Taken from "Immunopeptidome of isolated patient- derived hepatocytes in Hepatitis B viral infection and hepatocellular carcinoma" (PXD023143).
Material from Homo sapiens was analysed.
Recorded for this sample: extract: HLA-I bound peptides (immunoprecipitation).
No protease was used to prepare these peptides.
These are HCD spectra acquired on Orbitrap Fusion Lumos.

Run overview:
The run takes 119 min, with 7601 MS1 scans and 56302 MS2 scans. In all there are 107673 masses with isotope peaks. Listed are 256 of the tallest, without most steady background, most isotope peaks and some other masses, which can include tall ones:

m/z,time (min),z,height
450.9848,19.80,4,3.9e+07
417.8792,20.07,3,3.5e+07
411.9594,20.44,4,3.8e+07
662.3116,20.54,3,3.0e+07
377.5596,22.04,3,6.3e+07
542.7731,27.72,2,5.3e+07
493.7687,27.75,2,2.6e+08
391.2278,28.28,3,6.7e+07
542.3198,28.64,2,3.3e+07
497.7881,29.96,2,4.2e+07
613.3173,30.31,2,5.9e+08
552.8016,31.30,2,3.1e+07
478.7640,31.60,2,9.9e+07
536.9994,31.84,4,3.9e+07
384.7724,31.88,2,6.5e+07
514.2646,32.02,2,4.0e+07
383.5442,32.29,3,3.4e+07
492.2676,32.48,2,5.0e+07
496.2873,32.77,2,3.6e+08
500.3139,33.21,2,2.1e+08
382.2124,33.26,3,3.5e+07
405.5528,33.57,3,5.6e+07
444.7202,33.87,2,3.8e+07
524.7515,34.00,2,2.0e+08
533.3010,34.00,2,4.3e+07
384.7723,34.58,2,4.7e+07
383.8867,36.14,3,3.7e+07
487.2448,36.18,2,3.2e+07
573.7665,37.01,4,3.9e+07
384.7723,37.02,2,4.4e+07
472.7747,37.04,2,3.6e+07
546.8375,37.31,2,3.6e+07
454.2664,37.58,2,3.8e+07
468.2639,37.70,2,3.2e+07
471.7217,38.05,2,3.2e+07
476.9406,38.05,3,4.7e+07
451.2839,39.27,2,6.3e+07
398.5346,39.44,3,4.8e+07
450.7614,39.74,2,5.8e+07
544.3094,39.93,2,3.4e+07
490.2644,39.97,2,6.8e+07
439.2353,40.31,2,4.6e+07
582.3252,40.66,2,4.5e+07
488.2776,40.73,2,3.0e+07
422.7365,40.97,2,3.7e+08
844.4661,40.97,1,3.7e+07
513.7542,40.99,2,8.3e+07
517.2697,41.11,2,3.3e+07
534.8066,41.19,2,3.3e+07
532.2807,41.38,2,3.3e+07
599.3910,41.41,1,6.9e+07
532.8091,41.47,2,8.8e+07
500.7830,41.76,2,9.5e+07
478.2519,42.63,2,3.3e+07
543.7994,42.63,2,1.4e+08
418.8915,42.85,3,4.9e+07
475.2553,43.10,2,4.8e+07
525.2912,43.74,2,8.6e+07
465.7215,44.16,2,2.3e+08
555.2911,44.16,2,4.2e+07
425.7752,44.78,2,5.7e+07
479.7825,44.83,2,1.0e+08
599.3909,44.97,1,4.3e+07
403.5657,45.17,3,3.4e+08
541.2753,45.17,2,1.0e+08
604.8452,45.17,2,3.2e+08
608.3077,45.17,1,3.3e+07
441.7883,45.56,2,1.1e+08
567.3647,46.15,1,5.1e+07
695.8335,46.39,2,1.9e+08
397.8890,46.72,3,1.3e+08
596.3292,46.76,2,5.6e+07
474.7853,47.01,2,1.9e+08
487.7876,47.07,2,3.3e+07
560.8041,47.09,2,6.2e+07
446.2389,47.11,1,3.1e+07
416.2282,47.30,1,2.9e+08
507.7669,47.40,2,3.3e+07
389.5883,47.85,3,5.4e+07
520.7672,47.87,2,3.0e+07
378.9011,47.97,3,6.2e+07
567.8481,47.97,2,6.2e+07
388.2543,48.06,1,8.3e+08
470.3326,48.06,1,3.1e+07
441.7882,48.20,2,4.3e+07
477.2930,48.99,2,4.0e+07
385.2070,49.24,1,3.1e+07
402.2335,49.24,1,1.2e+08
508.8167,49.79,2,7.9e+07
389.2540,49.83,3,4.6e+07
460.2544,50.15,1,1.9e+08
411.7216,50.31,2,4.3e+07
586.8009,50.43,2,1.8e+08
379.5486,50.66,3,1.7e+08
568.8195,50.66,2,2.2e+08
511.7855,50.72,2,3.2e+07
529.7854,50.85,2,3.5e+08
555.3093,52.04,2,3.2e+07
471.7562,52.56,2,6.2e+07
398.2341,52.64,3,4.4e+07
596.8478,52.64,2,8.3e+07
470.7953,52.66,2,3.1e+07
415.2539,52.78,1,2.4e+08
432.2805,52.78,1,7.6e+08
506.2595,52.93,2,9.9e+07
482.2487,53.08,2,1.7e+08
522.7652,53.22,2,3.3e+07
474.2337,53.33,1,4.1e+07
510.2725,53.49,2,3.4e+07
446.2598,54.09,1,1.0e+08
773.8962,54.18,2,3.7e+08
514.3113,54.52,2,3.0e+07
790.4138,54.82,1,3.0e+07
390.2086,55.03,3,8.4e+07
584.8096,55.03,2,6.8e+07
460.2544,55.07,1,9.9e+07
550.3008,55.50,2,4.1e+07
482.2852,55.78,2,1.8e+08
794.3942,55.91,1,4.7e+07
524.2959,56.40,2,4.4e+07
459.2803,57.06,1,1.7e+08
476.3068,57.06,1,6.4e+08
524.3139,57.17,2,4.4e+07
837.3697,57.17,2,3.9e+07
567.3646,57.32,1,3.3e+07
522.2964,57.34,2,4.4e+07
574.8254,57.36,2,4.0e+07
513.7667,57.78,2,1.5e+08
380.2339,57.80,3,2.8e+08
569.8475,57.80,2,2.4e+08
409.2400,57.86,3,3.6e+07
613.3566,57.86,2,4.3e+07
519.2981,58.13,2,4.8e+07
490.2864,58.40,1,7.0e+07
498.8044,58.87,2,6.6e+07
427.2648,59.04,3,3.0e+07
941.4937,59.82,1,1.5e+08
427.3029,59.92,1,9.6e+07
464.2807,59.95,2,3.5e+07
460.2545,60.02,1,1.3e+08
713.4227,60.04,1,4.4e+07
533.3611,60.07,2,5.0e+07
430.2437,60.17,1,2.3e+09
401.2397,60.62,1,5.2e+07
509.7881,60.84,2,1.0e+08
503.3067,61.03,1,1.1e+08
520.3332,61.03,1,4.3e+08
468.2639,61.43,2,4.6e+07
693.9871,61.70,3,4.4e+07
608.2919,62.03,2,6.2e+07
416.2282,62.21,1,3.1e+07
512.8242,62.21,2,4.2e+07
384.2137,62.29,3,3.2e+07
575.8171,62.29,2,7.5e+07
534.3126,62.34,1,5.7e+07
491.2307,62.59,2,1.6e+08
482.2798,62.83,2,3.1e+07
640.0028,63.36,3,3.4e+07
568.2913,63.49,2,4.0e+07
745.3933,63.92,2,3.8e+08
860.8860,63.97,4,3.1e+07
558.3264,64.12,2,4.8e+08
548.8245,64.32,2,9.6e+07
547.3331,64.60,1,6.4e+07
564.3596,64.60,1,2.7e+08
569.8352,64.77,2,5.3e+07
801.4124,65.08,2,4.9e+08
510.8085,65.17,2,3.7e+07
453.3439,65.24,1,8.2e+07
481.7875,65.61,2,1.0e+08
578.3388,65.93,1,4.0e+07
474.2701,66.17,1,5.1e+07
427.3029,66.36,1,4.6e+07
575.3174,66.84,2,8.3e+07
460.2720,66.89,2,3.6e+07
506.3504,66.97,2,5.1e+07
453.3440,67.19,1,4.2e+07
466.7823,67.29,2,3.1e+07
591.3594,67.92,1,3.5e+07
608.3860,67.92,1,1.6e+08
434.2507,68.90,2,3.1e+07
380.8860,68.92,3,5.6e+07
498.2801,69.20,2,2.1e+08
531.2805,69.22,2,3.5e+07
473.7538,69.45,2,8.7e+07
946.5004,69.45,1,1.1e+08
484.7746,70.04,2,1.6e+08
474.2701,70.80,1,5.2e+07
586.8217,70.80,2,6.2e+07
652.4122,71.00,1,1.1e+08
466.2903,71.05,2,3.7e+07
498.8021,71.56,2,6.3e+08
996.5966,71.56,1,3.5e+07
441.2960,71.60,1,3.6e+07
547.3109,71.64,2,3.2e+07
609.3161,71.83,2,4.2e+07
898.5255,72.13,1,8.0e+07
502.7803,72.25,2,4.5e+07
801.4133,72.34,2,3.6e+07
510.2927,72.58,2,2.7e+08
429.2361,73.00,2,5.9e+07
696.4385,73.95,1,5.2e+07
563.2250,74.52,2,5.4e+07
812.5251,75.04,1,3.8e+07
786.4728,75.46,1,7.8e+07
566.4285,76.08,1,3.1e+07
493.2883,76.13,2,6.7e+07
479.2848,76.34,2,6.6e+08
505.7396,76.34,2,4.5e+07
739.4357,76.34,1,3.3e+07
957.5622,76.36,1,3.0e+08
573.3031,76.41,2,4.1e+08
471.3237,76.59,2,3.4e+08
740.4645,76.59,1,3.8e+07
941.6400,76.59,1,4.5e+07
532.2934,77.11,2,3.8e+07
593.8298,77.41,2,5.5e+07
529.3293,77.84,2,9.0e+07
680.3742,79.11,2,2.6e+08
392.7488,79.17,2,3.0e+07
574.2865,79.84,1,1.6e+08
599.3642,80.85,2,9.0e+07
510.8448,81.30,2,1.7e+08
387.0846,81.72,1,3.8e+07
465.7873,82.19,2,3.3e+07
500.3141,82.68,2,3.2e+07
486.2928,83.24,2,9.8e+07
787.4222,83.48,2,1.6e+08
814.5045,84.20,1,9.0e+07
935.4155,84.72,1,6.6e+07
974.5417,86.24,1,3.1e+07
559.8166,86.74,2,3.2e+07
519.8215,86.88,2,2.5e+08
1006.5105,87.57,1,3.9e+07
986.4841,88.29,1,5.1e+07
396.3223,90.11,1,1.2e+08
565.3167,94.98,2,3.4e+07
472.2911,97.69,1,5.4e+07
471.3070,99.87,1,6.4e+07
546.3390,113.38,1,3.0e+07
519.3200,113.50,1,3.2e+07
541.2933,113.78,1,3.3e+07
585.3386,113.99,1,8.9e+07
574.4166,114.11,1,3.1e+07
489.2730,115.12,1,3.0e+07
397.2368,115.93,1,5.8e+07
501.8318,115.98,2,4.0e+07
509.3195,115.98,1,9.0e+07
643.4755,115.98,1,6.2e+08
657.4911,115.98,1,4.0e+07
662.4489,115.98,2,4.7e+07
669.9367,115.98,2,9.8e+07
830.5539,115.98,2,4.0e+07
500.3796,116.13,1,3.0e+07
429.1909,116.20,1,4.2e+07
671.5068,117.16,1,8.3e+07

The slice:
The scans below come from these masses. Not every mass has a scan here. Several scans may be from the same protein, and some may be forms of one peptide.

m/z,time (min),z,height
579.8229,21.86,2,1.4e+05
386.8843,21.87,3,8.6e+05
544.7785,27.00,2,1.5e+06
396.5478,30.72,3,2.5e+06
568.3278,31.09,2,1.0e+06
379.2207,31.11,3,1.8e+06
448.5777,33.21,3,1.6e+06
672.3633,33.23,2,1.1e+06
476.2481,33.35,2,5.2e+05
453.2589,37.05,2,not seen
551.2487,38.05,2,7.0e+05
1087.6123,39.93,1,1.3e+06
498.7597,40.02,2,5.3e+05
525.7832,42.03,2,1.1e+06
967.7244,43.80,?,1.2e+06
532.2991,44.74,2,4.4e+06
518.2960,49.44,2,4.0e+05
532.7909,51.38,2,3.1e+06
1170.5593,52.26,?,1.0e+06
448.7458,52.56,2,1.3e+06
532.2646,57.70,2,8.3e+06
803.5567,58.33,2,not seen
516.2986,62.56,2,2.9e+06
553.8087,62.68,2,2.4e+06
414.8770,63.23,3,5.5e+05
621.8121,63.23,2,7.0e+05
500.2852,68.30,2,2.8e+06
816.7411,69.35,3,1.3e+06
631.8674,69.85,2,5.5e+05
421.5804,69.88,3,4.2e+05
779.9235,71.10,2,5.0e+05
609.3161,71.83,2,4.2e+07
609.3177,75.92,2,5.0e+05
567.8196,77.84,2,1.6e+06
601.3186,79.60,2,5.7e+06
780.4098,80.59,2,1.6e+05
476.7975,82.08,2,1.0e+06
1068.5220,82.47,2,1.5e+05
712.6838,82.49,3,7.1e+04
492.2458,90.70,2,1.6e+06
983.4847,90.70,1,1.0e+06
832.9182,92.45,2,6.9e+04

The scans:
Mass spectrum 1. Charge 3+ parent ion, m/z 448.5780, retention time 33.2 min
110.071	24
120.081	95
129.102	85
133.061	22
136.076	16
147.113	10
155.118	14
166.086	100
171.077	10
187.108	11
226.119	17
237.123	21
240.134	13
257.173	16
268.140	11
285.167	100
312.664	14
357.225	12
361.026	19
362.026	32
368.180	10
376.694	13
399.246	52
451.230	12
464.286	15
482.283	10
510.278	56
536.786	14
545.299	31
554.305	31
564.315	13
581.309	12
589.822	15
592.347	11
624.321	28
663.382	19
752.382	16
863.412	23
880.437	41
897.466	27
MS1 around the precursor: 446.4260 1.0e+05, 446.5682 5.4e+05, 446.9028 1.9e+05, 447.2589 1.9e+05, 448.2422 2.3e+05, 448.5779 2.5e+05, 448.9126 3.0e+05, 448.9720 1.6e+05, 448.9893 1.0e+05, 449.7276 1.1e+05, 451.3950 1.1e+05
Peptide call: RQPQNQQKVAF
Match confidence: firm
Protein: Cationic amino acid transporter 2 (SLC7A2, P52569)
Annotation: 285.167 b2, 166.086 y1, 120.081 immonium F, 510.278 b4, 880.437 b7, 554.305 b9 2+, 545.299 b9-H2O 2+, 624.321 b5, 863.412 b7-NH3, 237.123 y2, 226.119 int. QP, 752.382 b6, 257.173 a2, 464.286 y4, 589.822 b10 2+, 312.664 b5 2+, 376.694 b6 2+, 581.309 b10-NH3 2+, 592.347 y5, 268.140 b2-NH3, 482.283 a4, 368.180 b6-NH3 2+

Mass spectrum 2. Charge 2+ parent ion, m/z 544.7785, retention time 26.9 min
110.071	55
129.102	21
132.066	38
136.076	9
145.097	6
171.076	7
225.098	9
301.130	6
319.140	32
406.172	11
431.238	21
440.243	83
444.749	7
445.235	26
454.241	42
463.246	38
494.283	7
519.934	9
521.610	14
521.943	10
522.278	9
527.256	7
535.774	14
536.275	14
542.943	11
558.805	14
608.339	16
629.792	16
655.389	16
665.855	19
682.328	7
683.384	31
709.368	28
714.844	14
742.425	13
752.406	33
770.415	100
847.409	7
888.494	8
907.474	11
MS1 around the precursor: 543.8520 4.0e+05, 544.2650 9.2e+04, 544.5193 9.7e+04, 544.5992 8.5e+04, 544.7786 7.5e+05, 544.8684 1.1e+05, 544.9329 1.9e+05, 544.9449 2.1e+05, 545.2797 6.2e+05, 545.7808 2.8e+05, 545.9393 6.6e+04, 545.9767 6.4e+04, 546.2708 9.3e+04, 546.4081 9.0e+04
Peptide call: LQREGVSHY
Match confidence: firm
Protein: GPI-anchor transamidase component PIGT (PIGT, Q969N2)
Annotation: 770.415 b7, 110.071 immonium H, 454.241 b8 2+, 752.406 b7-H2O, 319.140 y2, 683.384 b6, 445.235 b8-H2O 2+, 655.389 a6, 536.275 prec-H2O 2+ isotope, 535.774 prec-H2O 2+, 742.425 a7, 907.474 b8, 406.172 y3, 225.098 int. SH, 136.076 immonium Y, 847.409 y7, 301.130 y2-H2O

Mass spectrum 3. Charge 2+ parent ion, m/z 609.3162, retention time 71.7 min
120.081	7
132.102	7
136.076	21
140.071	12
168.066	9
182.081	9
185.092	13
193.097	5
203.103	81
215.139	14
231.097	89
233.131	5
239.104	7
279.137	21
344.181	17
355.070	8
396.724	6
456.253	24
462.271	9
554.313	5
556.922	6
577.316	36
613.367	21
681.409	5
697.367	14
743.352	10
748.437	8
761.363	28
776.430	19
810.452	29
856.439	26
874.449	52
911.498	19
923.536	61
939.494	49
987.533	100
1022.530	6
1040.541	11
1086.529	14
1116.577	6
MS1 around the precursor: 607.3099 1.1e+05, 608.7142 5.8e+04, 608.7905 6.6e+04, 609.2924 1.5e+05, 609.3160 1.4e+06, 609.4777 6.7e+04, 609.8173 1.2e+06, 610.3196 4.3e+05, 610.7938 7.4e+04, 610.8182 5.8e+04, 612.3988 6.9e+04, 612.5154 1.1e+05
Peptide call: TELLRYYM[Oxidation]L
Match confidence: firm
Protein: Sorting nexin-5 (SNX5, Q9Y5X3)
Annotation: 987.533 y7, 231.097 b2, 203.103 a2, 923.536 y7-CH4SO, 874.449 y6, 939.494 b7, 577.316 prec-CH4SO 2+, 810.452 y6-CH4SO, 761.363 y5, 279.137 y2, 613.367 b5, 136.076 immonium Y, 911.498 a7, 776.430 b6, 344.181 b3, 215.139 y2-CH4SO, 1086.529 b8, 697.367 y5-CH4SO, 748.437 a6, 132.102 y1, 1116.577 y8, 1022.530 b8-CH4SO

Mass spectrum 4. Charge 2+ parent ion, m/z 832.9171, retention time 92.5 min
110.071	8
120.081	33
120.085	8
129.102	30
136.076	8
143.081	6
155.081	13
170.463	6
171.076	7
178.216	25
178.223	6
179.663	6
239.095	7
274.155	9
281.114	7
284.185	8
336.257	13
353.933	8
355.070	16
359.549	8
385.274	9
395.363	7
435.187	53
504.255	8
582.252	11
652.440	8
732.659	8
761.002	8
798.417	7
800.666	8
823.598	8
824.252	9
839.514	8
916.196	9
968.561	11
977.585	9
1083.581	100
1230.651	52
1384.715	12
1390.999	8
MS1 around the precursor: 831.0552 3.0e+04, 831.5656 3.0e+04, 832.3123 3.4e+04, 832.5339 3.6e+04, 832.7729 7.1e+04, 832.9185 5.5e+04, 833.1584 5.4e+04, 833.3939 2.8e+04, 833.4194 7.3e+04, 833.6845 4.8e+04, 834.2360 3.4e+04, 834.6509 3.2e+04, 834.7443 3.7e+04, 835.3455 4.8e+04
Peptide call: [Acetyl]-AQVLRGTVTDFPGFD
Match confidence: good
Protein: Annexin A5 (ANXA5, P08758)
Annotation: 1083.581 b10, 435.187 y4, 1230.651 b11, 120.081 immonium F, 155.081 int. PG, 1384.715 b13, 968.561 b9, 582.252 y5, 281.114 y2

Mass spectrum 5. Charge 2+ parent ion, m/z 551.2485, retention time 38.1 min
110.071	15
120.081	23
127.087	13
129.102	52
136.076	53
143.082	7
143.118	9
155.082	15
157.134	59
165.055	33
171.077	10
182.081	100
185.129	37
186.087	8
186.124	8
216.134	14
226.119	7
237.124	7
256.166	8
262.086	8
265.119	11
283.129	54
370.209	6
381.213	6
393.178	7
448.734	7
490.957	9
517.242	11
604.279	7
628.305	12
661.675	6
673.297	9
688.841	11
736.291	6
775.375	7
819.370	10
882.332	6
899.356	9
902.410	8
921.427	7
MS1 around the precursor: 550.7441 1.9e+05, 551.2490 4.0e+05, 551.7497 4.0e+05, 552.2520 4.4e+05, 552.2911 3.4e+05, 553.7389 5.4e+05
Peptide call: ALANM[Oxidation]SSQTY
Match confidence: firm
Protein: Antiviral innate immune response effector IFIT1 (IFIT1, P09914)
Annotation: 182.081 y1, 157.134 a2, 283.129 y2, 136.076 immonium Y, 185.129 b2, 517.242 b5, 265.119 y2-H2O, 819.370 b8, 673.297 b7-H2O, 899.356 y8-H2O, 262.086 int. NM[Oxidation], 902.410 b9-H2O, 256.166 b3, 186.087 int. AN, 604.279 b6, 393.178 y3-H2O, 370.209 b4

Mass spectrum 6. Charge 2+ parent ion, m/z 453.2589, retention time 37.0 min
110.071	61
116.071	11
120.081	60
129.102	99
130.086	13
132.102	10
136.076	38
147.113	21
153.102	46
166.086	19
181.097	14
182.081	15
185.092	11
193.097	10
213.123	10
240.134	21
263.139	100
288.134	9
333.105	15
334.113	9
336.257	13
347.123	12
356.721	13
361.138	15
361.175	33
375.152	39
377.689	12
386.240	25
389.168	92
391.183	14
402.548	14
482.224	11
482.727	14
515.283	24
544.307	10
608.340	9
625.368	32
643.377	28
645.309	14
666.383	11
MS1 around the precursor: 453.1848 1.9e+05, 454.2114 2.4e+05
Peptide call: KEASKVPF
Match confidence: tentative
Alternatives: KEKEKPF (speculative)
Different peptides fit this precursor.
Protein: TraB domain-containing protein (TRABD, Q9H4I3), if the peptide is right
Annotation (first sequence): 263.139 y2, 120.081 immonium F, 625.368 b6-H2O, 643.377 b6, 386.240 int. ASKV, 240.134 b2-H2O, 166.086 y1, 544.307 b5

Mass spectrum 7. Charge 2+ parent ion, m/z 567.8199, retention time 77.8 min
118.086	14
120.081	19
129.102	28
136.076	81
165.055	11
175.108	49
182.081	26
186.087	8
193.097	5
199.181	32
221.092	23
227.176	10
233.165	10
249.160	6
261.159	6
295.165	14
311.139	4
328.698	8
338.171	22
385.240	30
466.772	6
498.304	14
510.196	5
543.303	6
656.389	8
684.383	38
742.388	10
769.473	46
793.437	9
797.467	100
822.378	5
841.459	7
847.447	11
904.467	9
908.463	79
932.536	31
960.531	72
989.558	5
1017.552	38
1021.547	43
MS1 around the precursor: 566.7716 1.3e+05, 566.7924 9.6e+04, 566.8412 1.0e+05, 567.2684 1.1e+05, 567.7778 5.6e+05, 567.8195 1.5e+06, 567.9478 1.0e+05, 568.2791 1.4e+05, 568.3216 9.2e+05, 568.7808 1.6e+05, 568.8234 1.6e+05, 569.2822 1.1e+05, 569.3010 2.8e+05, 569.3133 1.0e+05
Peptide call: ILDRWIYGV
Match confidence: firm
Protein: UDP-glucuronosyltransferase 2B15 (UGT2B15, P54855)
Annotation: 797.467 b6, 136.076 immonium Y, 908.463 y7, 960.531 b7, 175.108 y2, 769.473 a6, 1021.547 y8, 684.383 b5, 1017.552 b8, 199.181 a2, 932.536 a7, 221.092 int. YG, 338.171 y3, 118.086 y1, 498.304 b4, 227.176 b2, 793.437 y6, 656.389 a5, 989.558 a8, 193.097 int. YG-CO

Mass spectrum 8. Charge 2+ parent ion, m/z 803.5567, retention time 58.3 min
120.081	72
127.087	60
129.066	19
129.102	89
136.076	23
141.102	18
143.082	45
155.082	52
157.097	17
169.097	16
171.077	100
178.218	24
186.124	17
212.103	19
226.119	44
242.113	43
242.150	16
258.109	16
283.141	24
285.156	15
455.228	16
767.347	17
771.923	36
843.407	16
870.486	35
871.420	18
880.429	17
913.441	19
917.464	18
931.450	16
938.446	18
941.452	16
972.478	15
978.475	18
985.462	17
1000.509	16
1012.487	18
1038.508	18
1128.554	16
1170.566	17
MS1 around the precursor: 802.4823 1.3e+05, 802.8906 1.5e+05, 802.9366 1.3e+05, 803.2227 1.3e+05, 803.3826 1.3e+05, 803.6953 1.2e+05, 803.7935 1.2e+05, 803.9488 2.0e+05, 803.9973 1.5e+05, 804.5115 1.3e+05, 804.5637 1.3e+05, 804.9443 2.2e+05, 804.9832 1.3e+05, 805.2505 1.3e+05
Peptide call: no peptide assigned

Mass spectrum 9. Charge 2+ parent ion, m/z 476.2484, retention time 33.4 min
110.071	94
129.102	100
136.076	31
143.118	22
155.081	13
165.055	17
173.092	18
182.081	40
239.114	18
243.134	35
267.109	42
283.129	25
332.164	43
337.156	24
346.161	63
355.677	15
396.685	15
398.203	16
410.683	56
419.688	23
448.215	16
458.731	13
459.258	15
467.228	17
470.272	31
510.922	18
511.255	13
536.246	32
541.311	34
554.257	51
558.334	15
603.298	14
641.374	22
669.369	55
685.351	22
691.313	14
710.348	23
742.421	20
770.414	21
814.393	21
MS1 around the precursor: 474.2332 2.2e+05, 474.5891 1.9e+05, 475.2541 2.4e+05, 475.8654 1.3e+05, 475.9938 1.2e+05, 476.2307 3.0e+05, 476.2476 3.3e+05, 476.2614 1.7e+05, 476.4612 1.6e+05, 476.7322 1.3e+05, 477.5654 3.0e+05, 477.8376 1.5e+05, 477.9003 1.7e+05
Peptide call: RLAEAQTY
Match confidence: firm
Protein: Antiviral innate immune response effector IFIT1 (IFIT1, P09914) (or a close relative)
Annotation: 669.369 b6, 182.081 y1, 541.311 b5, 470.272 b4, 136.076 immonium Y, 283.129 y2, 641.374 a6, 770.414 b7, 742.421 a7
Likely interfering peptide: HESLSHEL, charge 2, m/z 476.23; its peaks: 267.109 b2, 398.203 y3, 467.228 b4, 554.257 b5, 685.351 y6, 691.313 b6, 814.393 y7

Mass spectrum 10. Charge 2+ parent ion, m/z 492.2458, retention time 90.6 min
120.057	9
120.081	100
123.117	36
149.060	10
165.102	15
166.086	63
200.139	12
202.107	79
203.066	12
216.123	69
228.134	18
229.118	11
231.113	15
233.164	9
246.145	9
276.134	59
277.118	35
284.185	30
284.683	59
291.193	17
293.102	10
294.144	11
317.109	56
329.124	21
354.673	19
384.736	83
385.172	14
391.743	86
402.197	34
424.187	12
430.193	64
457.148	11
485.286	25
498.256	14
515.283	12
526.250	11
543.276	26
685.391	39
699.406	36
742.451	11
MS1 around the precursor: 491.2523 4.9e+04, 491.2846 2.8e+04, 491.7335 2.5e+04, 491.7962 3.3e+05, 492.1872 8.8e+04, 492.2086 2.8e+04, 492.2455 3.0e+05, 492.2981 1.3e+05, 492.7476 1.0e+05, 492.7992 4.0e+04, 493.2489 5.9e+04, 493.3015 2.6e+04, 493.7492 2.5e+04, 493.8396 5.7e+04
Peptide call: SDNIIFQF
Match confidence: good
Protein: Tyrosine-protein kinase JAK2 (JAK2, O60674)
Annotation: 120.081 immonium F, 430.193 b4, 166.086 y1, 276.134 y2-H2O, 317.109 b3, 277.118 y2-NH3, 402.197 a4, 543.276 b5, 424.187 y3-NH3, 515.283 a5, 203.066 b2, 294.144 y2, 526.250 b5-NH3

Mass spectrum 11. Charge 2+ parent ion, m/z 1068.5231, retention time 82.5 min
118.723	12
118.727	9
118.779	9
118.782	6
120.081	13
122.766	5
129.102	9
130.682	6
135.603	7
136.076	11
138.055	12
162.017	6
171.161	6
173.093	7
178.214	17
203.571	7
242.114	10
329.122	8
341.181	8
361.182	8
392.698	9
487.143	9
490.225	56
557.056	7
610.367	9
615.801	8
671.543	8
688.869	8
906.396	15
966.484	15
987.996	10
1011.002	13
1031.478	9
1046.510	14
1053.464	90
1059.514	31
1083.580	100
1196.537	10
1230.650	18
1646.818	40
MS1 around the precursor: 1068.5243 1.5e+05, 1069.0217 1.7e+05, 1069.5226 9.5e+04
Against scan 4, this peptide measures about 471.21 Da heavier. The peaks in common include scan 4's b10 and b11. Moved by the same mass: scan 4's y4 to 906.396 (y8 here), y5 to 1053.464 (y9 here).
Peptide call: [Acetyl]-AQVLRGTVTDFPGFDERAD
Match confidence: good
Protein: Annexin A5 (ANXA5, P08758)
Annotation: 1083.580 b10, 1053.464 y9, 490.225 y4, 1646.818 b15, 1059.514 prec-H2O 2+, 1230.650 b11, 966.484 b17 2+, 906.396 y8, 120.081 immonium F, 242.114 b2, 610.367 b5, 341.181 b3, 361.182 y3

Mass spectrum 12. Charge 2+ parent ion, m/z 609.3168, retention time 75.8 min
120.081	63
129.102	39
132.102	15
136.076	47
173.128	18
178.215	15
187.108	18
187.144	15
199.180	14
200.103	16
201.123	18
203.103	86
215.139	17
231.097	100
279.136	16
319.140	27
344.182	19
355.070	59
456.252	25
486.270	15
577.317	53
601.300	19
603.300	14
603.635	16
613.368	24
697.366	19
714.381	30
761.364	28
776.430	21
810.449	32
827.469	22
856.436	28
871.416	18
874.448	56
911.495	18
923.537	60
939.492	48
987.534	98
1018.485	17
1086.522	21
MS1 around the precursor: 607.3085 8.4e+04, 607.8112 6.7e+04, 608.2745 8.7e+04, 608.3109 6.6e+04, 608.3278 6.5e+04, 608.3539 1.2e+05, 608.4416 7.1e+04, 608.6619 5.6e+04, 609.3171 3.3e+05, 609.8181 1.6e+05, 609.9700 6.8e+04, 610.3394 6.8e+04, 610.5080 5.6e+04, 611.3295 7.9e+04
The same precursor as scan 3, but 4 min later. Shared peaks include that scan's b6, b7, b8, y1, y2, y5, y6 and y7.
Peptide call: TELLRYYM[Oxidation]L
Match confidence: firm
Protein: Sorting nexin-5 (SNX5, Q9Y5X3)
Annotation: 231.097 b2, 987.534 y7, 203.103 a2, 923.537 y7-CH4SO, 874.448 y6, 577.317 prec-CH4SO 2+, 939.492 b7, 136.076 immonium Y, 810.449 y6-CH4SO, 761.364 y5, 613.368 b5, 776.430 b6, 1086.522 b8, 344.182 b3, 697.366 y5-CH4SO, 911.495 a7, 215.139 y2-CH4SO, 279.136 y2, 132.102 y1

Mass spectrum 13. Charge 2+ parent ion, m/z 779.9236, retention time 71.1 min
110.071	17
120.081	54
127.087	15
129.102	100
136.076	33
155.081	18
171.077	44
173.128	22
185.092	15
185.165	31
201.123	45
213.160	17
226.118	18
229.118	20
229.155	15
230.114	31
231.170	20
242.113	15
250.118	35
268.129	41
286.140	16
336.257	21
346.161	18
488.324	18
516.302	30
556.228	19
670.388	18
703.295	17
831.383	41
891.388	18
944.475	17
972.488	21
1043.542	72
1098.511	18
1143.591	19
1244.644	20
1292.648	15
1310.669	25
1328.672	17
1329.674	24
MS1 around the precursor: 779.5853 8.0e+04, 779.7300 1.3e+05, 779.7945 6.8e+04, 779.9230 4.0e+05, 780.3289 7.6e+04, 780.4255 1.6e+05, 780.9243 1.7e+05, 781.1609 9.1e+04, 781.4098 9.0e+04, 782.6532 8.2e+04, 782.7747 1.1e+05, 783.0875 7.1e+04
Peptide call: VIKFPEEEAPSTVL
Match confidence: good
Protein: Dolichyl-diphosphooligosaccharide--protein glycosyltransferase subunit 2 (RPN2, P04844)
Annotation: 1043.542 b9, 120.081 immonium F, 268.129 int. PST-H2O, 185.165 a2, 516.302 y5, 1310.669 b12-H2O, 1329.674 b12 isotope, 231.170 y2, 556.228 int. PEEEA, 488.324 b4, 213.160 b2, 1328.672 b12, 286.140 int. PST

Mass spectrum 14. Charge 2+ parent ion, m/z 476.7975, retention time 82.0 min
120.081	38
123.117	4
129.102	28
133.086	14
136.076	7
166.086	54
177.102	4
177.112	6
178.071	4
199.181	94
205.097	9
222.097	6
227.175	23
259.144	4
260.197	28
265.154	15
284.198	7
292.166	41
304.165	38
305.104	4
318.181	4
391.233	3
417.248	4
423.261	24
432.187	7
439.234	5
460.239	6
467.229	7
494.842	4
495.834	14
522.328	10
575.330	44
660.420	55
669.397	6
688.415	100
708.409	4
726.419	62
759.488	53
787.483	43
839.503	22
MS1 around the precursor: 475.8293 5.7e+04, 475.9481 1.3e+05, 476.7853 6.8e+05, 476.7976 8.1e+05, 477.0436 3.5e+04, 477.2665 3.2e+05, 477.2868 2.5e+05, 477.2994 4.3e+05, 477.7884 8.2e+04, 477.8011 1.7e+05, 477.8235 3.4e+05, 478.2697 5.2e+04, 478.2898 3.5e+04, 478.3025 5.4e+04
Peptide call: LLGFVYKL
Match confidence: firm
Protein: Antiviral innate immune response effector IFIT1 (IFIT1, P09914)
Annotation: 199.181 a2, 726.419 y6, 120.081 immonium F, 304.165 int. GFV, 260.197 y2, 423.261 y3, 227.175 b2, 839.503 y7, 522.328 y4, 284.198 b3, 467.229 int. GFVY, 136.076 immonium Y, 669.397 y5, 417.248 int. LGFV, 318.181 int. LGF, 391.233 int. VYK

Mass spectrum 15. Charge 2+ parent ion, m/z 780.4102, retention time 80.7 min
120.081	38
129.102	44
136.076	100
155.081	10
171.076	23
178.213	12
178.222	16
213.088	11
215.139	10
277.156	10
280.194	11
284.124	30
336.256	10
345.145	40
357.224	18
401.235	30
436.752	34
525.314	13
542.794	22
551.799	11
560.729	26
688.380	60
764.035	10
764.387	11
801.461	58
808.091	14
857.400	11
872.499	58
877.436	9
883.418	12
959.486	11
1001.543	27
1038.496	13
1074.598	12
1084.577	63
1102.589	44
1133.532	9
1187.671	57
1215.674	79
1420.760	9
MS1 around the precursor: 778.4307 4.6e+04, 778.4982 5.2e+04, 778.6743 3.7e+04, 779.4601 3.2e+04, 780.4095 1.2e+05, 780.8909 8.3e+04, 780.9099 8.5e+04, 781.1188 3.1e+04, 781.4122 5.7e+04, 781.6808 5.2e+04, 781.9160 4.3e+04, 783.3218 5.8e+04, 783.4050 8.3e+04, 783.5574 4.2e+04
Peptide call: RSIPAYLAETLYY
Match confidence: firm
Protein: Annexin A5 (ANXA5, P08758)
Annotation: 136.076 immonium Y, 1215.674 b11, 1084.577 b10-H2O, 688.380 b6, 801.461 b7, 872.499 b8, 1187.671 a11, 1102.589 b10, 345.145 y2, 436.752 b8 2+, 401.235 b7 2+, 1001.543 b9, 542.794 b10-H2O 2+, 357.224 b3, 525.314 b5, 1074.598 a10, 551.799 b10 2+, 215.139 int. TL, 277.156 int. YL

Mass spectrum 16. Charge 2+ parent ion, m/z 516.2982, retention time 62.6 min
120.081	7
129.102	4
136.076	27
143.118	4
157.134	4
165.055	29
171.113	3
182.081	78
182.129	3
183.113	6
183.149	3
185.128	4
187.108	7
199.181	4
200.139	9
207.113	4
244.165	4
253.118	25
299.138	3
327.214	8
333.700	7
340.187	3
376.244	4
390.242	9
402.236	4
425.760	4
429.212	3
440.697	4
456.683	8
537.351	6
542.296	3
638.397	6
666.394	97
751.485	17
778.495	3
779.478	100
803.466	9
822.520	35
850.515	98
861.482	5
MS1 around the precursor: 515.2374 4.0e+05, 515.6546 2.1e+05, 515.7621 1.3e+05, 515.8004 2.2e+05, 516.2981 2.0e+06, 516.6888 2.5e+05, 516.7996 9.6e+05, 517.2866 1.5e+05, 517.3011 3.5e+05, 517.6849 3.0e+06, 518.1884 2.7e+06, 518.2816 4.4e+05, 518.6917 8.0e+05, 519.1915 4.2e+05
Peptide call: AVRPLELAY
Match confidence: firm
Protein: Ubl carboxyl-terminal hydrolase 18 (USP18, Q9UMW8)
Annotation: 779.478 b7, 850.515 b8, 666.394 b6, 182.081 y1, 822.520 a8, 136.076 immonium Y, 253.118 y2, 751.485 a7, 390.242 b7 2+, 327.214 b3, 333.700 b6 2+, 537.351 b5, 638.397 a6, 861.482 y7, 143.118 a2, 185.128 int. LA, 425.760 b8 2+, 157.134 int. LA-CO, 171.113 b2, 340.187 int. PLE

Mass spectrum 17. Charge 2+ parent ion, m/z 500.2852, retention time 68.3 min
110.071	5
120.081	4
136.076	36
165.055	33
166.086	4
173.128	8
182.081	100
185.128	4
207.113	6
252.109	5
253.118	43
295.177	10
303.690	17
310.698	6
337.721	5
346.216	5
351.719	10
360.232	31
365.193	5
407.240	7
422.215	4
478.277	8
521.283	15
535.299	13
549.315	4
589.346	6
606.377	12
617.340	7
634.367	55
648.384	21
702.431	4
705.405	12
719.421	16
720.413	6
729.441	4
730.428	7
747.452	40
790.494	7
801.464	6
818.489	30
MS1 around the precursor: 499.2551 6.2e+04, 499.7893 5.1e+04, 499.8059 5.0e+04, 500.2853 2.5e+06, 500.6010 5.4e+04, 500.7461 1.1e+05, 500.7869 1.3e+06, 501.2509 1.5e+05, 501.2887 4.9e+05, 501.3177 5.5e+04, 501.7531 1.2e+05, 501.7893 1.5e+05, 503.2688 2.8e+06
Peptide call: VGIHNLLAY
Match confidence: firm
Protein: Antiviral innate immune response effector IFIT1 (IFIT1, P09914) (or a close relative)
Annotation: 182.081 y1, 634.367 b6, 253.118 y2, 747.452 b7, 136.076 immonium Y, 818.489 b8, 521.283 b5, 478.277 int. IHNL, 790.494 a8, 730.428 b7-NH3, 617.340 b6-NH3, 407.240 b4, 801.464 b8-NH3, 110.071 immonium H, 252.109 int. HN, 365.193 int. IHN, 422.215 int. GIHN, 185.128 int. LA, 729.441 b7-H2O

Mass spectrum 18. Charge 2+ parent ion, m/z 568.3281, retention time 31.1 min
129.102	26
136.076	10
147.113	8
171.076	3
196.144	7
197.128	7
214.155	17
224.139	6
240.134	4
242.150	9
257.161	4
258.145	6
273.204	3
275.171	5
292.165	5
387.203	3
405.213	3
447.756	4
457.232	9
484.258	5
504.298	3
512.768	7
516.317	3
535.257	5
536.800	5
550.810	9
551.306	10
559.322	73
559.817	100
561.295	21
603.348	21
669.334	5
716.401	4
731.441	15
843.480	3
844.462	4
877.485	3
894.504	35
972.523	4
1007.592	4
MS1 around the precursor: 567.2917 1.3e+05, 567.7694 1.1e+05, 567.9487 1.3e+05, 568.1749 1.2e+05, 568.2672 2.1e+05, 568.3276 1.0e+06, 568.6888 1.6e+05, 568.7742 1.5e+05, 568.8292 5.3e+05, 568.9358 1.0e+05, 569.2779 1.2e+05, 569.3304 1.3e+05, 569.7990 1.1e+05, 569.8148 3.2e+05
Peptide call: QLYKSLQQK
Match confidence: firm
Protein: Apolipoprotein L6 (APOL6, Q9BWW8)
Annotation: 559.817 prec-NH3 2+, 559.322 prec-H2O 2+, 894.504 y7, 129.102 y1-H2O, 603.348 y5, 214.155 a2, 731.441 y6, 136.076 immonium Y, 242.150 b2, 147.113 y1, 258.145 y2-NH3, 224.139 b2-H2O, 275.171 y2, 292.165 int. YK, 447.756 y7 2+, 972.523 b8-NH3, 257.161 y2-H2O, 716.401 b6-NH3, 844.462 b7-NH3, 1007.592 y8, 387.203 b3-H2O, 405.213 b3, 843.480 b7-H2O, 504.298 y8 2+, 516.317 y4, 877.485 y7-NH3

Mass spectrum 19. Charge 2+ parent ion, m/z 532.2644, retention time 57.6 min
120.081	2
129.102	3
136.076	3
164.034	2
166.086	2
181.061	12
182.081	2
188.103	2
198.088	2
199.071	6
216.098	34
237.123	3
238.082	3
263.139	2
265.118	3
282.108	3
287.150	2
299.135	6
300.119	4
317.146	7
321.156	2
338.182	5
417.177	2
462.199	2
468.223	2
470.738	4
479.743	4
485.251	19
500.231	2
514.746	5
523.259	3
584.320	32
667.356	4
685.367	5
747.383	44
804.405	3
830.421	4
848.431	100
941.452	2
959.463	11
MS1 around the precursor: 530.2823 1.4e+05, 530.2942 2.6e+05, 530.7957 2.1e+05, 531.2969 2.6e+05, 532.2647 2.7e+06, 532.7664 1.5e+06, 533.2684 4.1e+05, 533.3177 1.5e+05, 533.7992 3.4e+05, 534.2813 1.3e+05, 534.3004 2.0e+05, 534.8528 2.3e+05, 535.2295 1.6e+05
Peptide call: SQTYVFRY
Match confidence: firm
Protein: Antiviral innate immune response effector IFIT1 (IFIT1, P09914)
Annotation: 848.431 y6, 747.383 y5, 216.098 b2, 584.320 y4, 485.251 y3, 959.463 y7-NH3, 317.146 b3, 199.071 b2-NH3, 299.135 b3-H2O, 338.182 y2, 830.421 y6-H2O, 479.743 y7-H2O 2+, 300.119 b3-NH3, 136.076 immonium Y, 237.123 int. TY-CO, 265.118 int. TY, 523.259 prec-H2O 2+, 188.103 a2, 468.223 y3-NH3, 120.081 immonium F, 198.088 b2-H2O, 462.199 b4-H2O, 263.139 int. YV, 321.156 y2-NH3, 182.081 y1

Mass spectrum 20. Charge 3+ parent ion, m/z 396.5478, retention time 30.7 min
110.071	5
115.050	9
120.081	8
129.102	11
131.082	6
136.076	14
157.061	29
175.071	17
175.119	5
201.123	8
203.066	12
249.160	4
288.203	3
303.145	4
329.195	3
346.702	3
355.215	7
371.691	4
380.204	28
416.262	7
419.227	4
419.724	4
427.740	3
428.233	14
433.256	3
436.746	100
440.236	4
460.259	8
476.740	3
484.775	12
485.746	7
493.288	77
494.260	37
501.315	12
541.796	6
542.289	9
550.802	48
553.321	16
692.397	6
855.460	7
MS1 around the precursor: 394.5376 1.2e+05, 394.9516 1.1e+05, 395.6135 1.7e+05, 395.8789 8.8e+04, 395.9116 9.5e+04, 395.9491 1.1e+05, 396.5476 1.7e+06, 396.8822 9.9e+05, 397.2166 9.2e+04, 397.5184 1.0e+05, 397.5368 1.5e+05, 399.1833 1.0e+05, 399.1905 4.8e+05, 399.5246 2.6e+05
Peptide call: SDLYRHQRL
Match confidence: firm
Protein: Zinc finger protein 449 (ZNF449, Q6P9G9)
Annotation: 436.746 y6 2+, 493.288 y7 2+, 550.802 y8 2+, 175.071 a2, 553.321 y4, 136.076 immonium Y, 428.233 y6-NH3 2+, 203.066 b2, 484.775 y7-NH3 2+, 542.289 y8-NH3 2+, 855.460 y6-NH3, 355.215 y5 2+, 416.262 y3, 692.397 y5-NH3, 541.796 y8-H2O 2+, 110.071 immonium H, 329.195 y7 3+, 433.256 int. LYR, 346.702 y5-NH3 2+, 288.203 y2

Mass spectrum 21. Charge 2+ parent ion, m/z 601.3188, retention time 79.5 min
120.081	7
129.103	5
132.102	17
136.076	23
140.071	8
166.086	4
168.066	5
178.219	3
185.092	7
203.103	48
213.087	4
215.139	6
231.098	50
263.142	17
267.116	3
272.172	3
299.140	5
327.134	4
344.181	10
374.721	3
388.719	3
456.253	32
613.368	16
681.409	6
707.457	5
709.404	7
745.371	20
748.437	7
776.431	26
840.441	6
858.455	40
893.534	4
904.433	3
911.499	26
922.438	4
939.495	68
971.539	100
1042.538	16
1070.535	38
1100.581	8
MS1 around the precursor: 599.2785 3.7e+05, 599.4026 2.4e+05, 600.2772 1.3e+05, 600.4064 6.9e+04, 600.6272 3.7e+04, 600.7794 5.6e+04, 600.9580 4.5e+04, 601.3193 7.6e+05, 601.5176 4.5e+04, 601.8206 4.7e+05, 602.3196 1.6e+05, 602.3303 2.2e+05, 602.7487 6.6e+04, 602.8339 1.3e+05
Against scan 3, the neutral mass is about 15.99 Da lighter. Recurring here: that scan's b2, b3, b5, b6, b7 and y1. Shifted by that mass: scan 3's b8 to 1070.535, y2 to 263.142, y5 to 745.371, y6 to 858.455, y7 to 971.539.
Peptide call: TELLRYYML
Match confidence: firm
Protein: Sorting nexin-5 (SNX5, Q9Y5X3)
Annotation: 971.539 y7, 939.495 b7, 231.098 b2, 203.103 a2, 858.455 y6, 1070.535 b8, 776.431 b6, 911.499 a7, 136.076 immonium Y, 745.371 y5, 263.142 y2, 132.102 y1, 613.368 b5, 1042.538 a8, 344.181 b3, 1100.581 y8, 748.437 a6, 299.140 int. YY-CO, 213.087 b2-H2O, 327.134 int. YY, 388.719 b6 2+

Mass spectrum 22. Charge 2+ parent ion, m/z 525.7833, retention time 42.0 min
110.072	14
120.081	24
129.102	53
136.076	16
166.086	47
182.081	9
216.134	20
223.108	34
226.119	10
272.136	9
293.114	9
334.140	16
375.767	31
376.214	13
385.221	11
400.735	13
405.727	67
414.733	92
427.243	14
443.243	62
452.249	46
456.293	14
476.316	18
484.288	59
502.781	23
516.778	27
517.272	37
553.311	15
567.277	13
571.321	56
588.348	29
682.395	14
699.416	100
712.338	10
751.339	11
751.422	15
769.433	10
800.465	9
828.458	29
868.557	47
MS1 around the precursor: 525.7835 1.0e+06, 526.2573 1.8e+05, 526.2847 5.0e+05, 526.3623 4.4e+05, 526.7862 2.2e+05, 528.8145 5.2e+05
Peptide call: RDLVSKEGF
Match confidence: firm
Protein: Galactokinase (GALK1, P51570)
Annotation: 699.416 b6, 414.733 b7 2+, 405.727 b7-H2O 2+, 443.243 b8 2+, 484.288 b4, 571.321 b5, 166.086 y1, 517.272 prec-NH3 2+, 223.108 y2, 828.458 b7, 516.778 prec-H2O 2+, 120.081 immonium F, 216.134 int. SK, 334.140 y3-H2O, 553.311 b5-H2O, 456.293 a4, 682.395 b6-NH3, 567.277 y5, 385.221 b3, 800.465 a7, 272.136 b2

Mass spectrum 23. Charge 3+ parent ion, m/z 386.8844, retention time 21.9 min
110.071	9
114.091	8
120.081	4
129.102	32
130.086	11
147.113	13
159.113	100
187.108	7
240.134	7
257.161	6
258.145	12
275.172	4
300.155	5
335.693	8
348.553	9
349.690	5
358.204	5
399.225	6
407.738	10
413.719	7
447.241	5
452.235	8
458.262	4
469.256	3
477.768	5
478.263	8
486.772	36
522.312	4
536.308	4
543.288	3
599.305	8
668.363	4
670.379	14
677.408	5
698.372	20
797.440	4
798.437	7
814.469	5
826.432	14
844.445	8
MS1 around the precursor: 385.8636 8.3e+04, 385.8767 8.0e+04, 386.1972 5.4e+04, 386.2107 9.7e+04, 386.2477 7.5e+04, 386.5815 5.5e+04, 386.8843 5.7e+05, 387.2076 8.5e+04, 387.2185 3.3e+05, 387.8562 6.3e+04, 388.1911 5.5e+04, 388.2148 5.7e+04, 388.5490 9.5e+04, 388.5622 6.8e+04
Peptide call: SVGTHRFVQK
Match confidence: firm
Protein: Ceramide transfer protein (CERT1, Q9Y5P4)
Annotation: 159.113 a2, 486.772 y8 2+, 129.102 y1-H2O, 147.113 y1, 258.145 y2-NH3, 130.086 y1-NH3, 407.738 y6 2+, 110.071 immonium H, 452.235 int. GTHR, 478.263 y8-NH3 2+, 187.108 b2, 257.161 y2-H2O, 399.225 y6-NH3 2+, 477.768 y8-H2O 2+, 814.469 y6, 677.408 y5, 275.172 y2, 536.308 y9 2+, 458.262 y7 2+, 120.081 immonium F, 797.440 y6-NH3

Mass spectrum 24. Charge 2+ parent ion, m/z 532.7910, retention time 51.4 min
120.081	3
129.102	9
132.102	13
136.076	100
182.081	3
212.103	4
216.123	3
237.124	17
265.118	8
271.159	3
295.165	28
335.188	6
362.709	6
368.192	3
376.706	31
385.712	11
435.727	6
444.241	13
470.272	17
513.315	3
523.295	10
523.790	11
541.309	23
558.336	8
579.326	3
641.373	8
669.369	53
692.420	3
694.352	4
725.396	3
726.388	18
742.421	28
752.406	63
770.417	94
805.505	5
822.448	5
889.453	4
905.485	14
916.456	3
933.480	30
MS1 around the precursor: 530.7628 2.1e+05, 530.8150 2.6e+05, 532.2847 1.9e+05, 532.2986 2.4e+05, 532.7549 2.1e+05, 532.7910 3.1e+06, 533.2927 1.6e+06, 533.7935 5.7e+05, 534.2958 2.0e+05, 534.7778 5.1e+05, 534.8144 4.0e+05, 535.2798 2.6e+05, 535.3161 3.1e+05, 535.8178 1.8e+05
Against scan 9, the neutral mass is about 113.09 Da heavier. The peaks in common include scan 9's b4, b5, b6 and b7. Shifted by that mass: scan 9's y1 to 295.165 (y2 here).
Peptide call: RLAEAQTYL
Match confidence: firm
Protein: Antiviral innate immune response effector IFIT1 (IFIT1, P09914) (or a close relative)
Annotation: 136.076 immonium Y, 770.417 b7, 752.406 b7-H2O, 669.369 b6, 376.706 b7-H2O 2+, 933.480 b8, 295.165 y2, 742.421 a7, 541.309 b5, 470.272 b4, 237.124 int. TY-CO, 905.485 a8, 132.102 y1, 385.712 b7 2+, 523.790 prec-H2O 2+, 523.295 b5-H2O, 265.118 int. TY, 641.373 a6, 335.188 b6 2+, 271.159 b5 2+, 916.456 b8-NH3, 513.315 a5

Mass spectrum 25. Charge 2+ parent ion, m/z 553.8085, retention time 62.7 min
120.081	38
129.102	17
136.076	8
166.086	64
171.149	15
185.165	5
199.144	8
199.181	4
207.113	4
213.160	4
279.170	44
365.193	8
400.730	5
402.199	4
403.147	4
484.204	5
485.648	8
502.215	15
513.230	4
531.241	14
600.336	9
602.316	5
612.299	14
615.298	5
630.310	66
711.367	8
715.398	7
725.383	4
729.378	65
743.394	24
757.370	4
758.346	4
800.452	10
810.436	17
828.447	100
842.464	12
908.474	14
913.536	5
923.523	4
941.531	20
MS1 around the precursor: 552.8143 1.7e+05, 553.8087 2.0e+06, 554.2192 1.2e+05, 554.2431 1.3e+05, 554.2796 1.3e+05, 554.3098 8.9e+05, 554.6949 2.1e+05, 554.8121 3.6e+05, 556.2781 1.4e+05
Peptide call: VVKSADEVLF
Match confidence: firm
Protein: Sorting nexin-5 (SNX5, Q9Y5X3)
Annotation: 828.447 b8, 729.378 b7, 166.086 y1, 279.170 y2, 120.081 immonium F, 941.531 b9, 810.436 b8-H2O, 171.149 a2, 908.474 y8, 800.452 a8, 600.336 b6, 711.367 b7-H2O, 199.144 b2, 365.193 b7 2+, 913.536 a9, 185.165 int. VL-CO, 403.147 int. SADE, 213.160 int. VL, 402.199 int. KSAD, 923.523 b9-H2O

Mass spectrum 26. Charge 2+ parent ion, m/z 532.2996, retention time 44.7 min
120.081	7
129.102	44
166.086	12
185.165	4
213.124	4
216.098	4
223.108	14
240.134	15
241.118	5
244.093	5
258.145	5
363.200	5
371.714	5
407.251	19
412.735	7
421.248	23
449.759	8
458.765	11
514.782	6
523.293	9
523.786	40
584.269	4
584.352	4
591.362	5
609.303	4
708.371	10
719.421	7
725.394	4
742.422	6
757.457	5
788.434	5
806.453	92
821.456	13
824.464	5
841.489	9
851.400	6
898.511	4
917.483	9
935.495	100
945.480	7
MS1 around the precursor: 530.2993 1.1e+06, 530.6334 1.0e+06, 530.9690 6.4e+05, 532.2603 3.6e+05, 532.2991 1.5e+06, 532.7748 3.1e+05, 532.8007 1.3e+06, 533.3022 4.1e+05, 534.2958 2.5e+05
Peptide call: KESQRLVGF
Match confidence: firm
Protein: H(+)/Cl(-) exchange transporter 3 (CLCN3, P51790)
Annotation: 935.495 y8, 806.453 y7, 523.786 prec-NH3 2+, 421.248 b7 2+, 240.134 b2-H2O, 223.108 y2, 166.086 y1, 841.489 b7, 523.293 prec-H2O 2+, 917.483 y8-H2O, 449.759 b8 2+, 120.081 immonium F, 719.421 y6, 412.735 b7-NH3 2+, 742.422 b6, 241.118 b2-NH3, 371.714 b6 2+, 363.200 b6-NH3 2+, 824.464 b7-NH3, 258.145 b2, 591.362 y5, 216.098 int. SQ, 725.394 b6-NH3, 898.511 b8

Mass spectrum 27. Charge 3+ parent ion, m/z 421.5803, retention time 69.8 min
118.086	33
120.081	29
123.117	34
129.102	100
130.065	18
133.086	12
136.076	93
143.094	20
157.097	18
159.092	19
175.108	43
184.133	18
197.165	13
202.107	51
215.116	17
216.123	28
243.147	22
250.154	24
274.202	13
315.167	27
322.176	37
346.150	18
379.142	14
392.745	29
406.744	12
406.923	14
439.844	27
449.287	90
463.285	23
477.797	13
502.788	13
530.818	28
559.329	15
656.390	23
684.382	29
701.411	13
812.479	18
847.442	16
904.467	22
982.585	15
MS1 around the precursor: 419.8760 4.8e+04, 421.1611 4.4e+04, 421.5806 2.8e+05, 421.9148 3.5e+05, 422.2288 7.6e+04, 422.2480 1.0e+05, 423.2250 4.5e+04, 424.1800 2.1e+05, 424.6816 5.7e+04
Relative to scan 7, this peptide measures about 128.09 Da heavier. Shared peaks include that scan's y1 and y2. Shifted by that mass: that scan's b5 to 812.479 (b6 here).
Peptide call: KILDRWIYGV
Match confidence: good
Protein: UDP-glucuronosyltransferase 2B15 (UGT2B15, P54855)
Annotation: 136.076 immonium Y, 175.108 y2, 118.086 y1, 463.285 b7 2+, 159.092 immonium W, 157.097 y2-H2O, 812.479 b6, 406.744 b6 2+

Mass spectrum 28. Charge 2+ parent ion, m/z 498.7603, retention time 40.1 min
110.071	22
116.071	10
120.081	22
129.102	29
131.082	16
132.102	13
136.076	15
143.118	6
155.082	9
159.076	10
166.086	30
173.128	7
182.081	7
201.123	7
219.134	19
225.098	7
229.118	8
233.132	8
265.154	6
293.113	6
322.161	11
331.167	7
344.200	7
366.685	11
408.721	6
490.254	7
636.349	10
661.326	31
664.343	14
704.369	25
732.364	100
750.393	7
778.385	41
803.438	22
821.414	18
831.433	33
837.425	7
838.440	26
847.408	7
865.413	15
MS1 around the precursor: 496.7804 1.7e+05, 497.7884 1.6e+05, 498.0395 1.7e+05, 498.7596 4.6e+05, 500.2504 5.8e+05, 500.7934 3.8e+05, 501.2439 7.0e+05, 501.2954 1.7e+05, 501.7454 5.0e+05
Peptide call: SAYRSVNSL
Match confidence: good
Protein: Fatty acid CoA ligase Acsl3 (ACSL3, O95573)
Annotation: 778.385 b7, 838.440 y7, 219.134 y2, 821.414 y7-NH3, 131.082 a2, 865.413 b8, 136.076 immonium Y, 664.343 b6, 132.102 y1, 636.349 a6, 159.076 b2, 837.425 a8, 201.123 y2-H2O, 847.408 b8-H2O, 750.393 a7

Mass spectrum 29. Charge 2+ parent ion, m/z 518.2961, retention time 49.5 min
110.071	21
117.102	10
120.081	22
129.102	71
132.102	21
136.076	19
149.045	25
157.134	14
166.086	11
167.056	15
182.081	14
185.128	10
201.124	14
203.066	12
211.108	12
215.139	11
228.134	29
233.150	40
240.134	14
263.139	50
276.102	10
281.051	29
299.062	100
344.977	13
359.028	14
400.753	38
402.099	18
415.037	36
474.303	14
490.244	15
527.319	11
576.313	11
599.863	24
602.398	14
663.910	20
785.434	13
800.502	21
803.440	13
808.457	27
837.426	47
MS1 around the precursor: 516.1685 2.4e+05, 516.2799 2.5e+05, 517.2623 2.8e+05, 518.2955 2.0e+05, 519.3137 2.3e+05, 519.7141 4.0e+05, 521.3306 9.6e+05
Peptide call: VQKAFAGTTL
Match confidence: good
Protein: Apolipoprotein L6 (APOL6, Q9BWW8)
Annotation: 233.150 y2, 228.134 b2, 808.457 y8, 120.081 immonium F, 132.102 y1, 803.440 b8, 785.434 b8-H2O, 211.108 b2-NH3, 215.139 y2-H2O

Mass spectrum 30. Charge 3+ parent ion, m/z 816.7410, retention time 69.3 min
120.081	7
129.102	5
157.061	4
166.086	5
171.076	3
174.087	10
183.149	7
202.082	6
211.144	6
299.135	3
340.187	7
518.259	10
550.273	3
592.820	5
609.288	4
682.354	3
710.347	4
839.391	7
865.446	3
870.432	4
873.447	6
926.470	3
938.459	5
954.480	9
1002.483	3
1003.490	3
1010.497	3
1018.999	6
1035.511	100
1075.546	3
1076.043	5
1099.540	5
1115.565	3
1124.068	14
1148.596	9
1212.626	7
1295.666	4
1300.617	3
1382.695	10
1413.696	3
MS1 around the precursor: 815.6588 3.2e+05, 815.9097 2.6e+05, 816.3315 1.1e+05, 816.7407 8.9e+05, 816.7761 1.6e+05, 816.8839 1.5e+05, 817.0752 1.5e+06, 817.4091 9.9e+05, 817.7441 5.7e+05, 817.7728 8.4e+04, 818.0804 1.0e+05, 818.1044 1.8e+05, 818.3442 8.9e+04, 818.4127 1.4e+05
Peptide call: NSPLEGPDQKSFIPVERAESTF
Match confidence: firm
Protein: Acyl-coenzyme A thioesterase 1 (ACOT1, Q86TX2) (or a close relative)
Annotation: 1035.511 y9, 1124.068 y20 2+, 518.259 y9 2+, 1382.695 y12, 174.087 a2, 954.480 y17 2+, 1148.596 y10, 340.187 int. PLE, 120.081 immonium F, 183.149 int. PL-CO, 839.391 y7, 202.082 b2, 1018.999 y18 2+, 211.144 int. PL, 166.086 y1, 938.459 y8, 1076.043 y19 2+ isotope, 1295.666 y11, 609.288 int. PLEGPD, 710.347 y6, 1413.696 b13, 299.135 b3, 1115.565 y20-NH3 2+, 1300.617 b12, 682.354 int. PVERAE, 1075.546 y19 2+

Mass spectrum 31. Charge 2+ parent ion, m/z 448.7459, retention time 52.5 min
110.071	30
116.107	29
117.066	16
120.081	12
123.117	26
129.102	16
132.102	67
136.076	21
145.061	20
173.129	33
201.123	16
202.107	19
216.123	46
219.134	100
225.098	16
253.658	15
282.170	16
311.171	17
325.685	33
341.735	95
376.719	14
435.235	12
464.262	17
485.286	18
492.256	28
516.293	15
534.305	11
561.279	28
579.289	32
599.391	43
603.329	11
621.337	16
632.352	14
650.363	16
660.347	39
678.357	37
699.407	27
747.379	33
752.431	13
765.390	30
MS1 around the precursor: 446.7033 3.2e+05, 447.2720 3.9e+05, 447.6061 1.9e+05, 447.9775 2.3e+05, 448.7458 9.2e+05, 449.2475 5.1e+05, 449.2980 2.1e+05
Peptide call: SGPLHSVSL
Match confidence: firm
Protein: Angiomotin-like protein 1 (AMOTL1, Q8IY63)
Annotation: 219.134 y2, 132.102 y1, 660.347 b7-H2O, 678.357 b7, 747.379 b8-H2O, 579.289 b6, 110.071 immonium H, 765.390 b8, 492.256 b5, 561.279 b6-H2O, 145.061 b2, 464.262 a5, 225.098 int. HS, 201.123 y2-H2O, 117.066 a2, 650.363 a7, 621.337 int. PLHSVS, 376.719 y7 2+, 752.431 y7, 435.235 int. PLHS, 534.305 int. PLHSV

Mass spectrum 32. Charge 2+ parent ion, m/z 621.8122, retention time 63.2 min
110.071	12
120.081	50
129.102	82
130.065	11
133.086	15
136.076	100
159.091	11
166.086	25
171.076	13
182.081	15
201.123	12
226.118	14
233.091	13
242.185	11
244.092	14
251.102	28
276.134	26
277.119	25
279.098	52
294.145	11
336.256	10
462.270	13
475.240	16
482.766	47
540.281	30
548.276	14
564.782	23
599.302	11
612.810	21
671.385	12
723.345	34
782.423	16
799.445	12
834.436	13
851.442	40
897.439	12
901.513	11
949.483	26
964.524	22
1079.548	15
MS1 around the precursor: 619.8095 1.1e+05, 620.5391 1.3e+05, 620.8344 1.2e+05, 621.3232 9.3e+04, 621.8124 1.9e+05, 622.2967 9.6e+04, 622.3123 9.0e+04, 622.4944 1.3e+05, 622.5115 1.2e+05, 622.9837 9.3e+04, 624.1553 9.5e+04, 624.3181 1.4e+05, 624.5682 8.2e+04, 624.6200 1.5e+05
Peptide call: YDLKKWDQF
Match confidence: firm
Protein: UDP-glucuronosyltransferase 2B15 (UGT2B15, P54855) (or a close relative)
Annotation: 136.076 immonium Y, 279.098 b2, 120.081 immonium F, 482.766 y7 2+, 851.442 y6, 723.345 y5, 540.281 y8 2+, 251.102 a2, 276.134 y2-H2O, 949.483 b7, 166.086 y1, 277.119 y2-NH3, 964.524 y7, 612.810 prec-H2O 2+, 475.240 b7 2+, 1079.548 y8, 244.092 int. DQ, 294.145 y2, 242.185 int. LK, 159.091 immonium W

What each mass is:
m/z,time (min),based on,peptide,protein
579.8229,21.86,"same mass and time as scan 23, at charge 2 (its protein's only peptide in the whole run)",SVGTHRFVQK,CERT1 (rests on one peptide)
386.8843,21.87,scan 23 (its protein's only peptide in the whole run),SVGTHRFVQK,CERT1 (rests on one peptide)
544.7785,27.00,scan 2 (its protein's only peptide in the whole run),LQREGVSHY,PIGT (rests on one peptide)
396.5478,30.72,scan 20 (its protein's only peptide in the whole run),SDLYRHQRL,ZNF449 (rests on one peptide)
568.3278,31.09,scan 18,QLYKSLQQK,APOL6
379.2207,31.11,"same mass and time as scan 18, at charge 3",QLYKSLQQK,APOL6
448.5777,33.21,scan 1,RQPQNQQKVAF,SLC7A2
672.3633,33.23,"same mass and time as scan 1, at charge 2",RQPQNQQKVAF,SLC7A2
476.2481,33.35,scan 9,RLAEAQTY,IFIT1 (or a close relative)
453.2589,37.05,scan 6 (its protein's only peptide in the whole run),KEASKVPF (uncertain),"TRABD, if the peptide is right (rests on one peptide)"
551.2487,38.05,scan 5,ALANM[Oxidation]SSQTY,IFIT1
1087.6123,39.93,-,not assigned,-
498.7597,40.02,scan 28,SAYRSVNSL,ACSL3
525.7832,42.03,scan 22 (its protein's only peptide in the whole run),RDLVSKEGF,GALK1 (rests on one peptide)
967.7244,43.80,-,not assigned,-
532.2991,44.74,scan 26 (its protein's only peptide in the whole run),KESQRLVGF,CLCN3 (rests on one peptide)
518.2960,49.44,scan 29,VQKAFAGTTL,APOL6
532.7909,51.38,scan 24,RLAEAQTYL,IFIT1 (or a close relative)
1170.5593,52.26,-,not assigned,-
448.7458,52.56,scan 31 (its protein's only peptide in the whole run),SGPLHSVSL,AMOTL1 (rests on one peptide)
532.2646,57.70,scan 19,SQTYVFRY,IFIT1
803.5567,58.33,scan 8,not assigned,-
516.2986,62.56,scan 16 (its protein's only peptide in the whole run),AVRPLELAY,USP18 (rests on one peptide)
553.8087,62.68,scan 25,VVKSADEVLF,SNX5
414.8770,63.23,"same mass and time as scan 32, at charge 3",YDLKKWDQF,UGT2B15 (or a close relative)
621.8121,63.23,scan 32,YDLKKWDQF,UGT2B15 (or a close relative)
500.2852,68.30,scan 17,VGIHNLLAY,IFIT1 (or a close relative)
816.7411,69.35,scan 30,NSPLEGPDQKSFIPVERAESTF,ACOT1 (or a close relative)
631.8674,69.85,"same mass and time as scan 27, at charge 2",KILDRWIYGV,UGT2B15
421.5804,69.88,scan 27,KILDRWIYGV,UGT2B15
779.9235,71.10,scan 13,VIKFPEEEAPSTVL,RPN2
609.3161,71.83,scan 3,TELLRYYM[Oxidation]L,SNX5
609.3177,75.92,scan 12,TELLRYYM[Oxidation]L,SNX5
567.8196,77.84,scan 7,ILDRWIYGV,UGT2B15
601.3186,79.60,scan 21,TELLRYYML,SNX5
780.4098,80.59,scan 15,RSIPAYLAETLYY,ANXA5
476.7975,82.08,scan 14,LLGFVYKL,IFIT1
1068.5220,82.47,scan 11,[Acetyl]-AQVLRGTVTDFPGFDERAD,ANXA5
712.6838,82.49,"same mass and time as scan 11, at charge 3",[Acetyl]-AQVLRGTVTDFPGFDERAD,ANXA5
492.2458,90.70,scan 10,SDNIIFQF,JAK2
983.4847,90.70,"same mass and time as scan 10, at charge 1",SDNIIFQF,JAK2
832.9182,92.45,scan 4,[Acetyl]-AQVLRGTVTDFPGFD,ANXA5

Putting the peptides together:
- Scans 3, 12, 21 and 25: 2 peptides of Sorting nexin-5 (SNX5, Q9Y5X3). These scans cover residues 190-199 and 292-300 of its 404 residues.
- Scans 4, 11 and 15: 3 peptides of Annexin A5 (ANXA5, P08758). These scans cover residues 2-20 and 245-257 of its 320 residues.
- Scans 5, 9, 14, 17, 19 and 24: 6 peptides of Antiviral innate immune response effector IFIT1 (IFIT1, P09914). These scans cover residues 52-60, 110-118, 243-256 and 442-449 of its 478 residues. 3 of the peptides could also come from a close relative.
- Scans 7, 27 and 32: 3 peptides of UDP-glucuronosyltransferase 2B15 (UGT2B15, P54855). These scans cover residues 92-101 and 228-236 of its 530 residues. 1 of the peptides could also come from a close relative.
- Scans 18 and 29: 2 peptides of Apolipoprotein L6 (APOL6, Q9BWW8). These scans cover residues 218-227 and 287-295 of its 343 residues.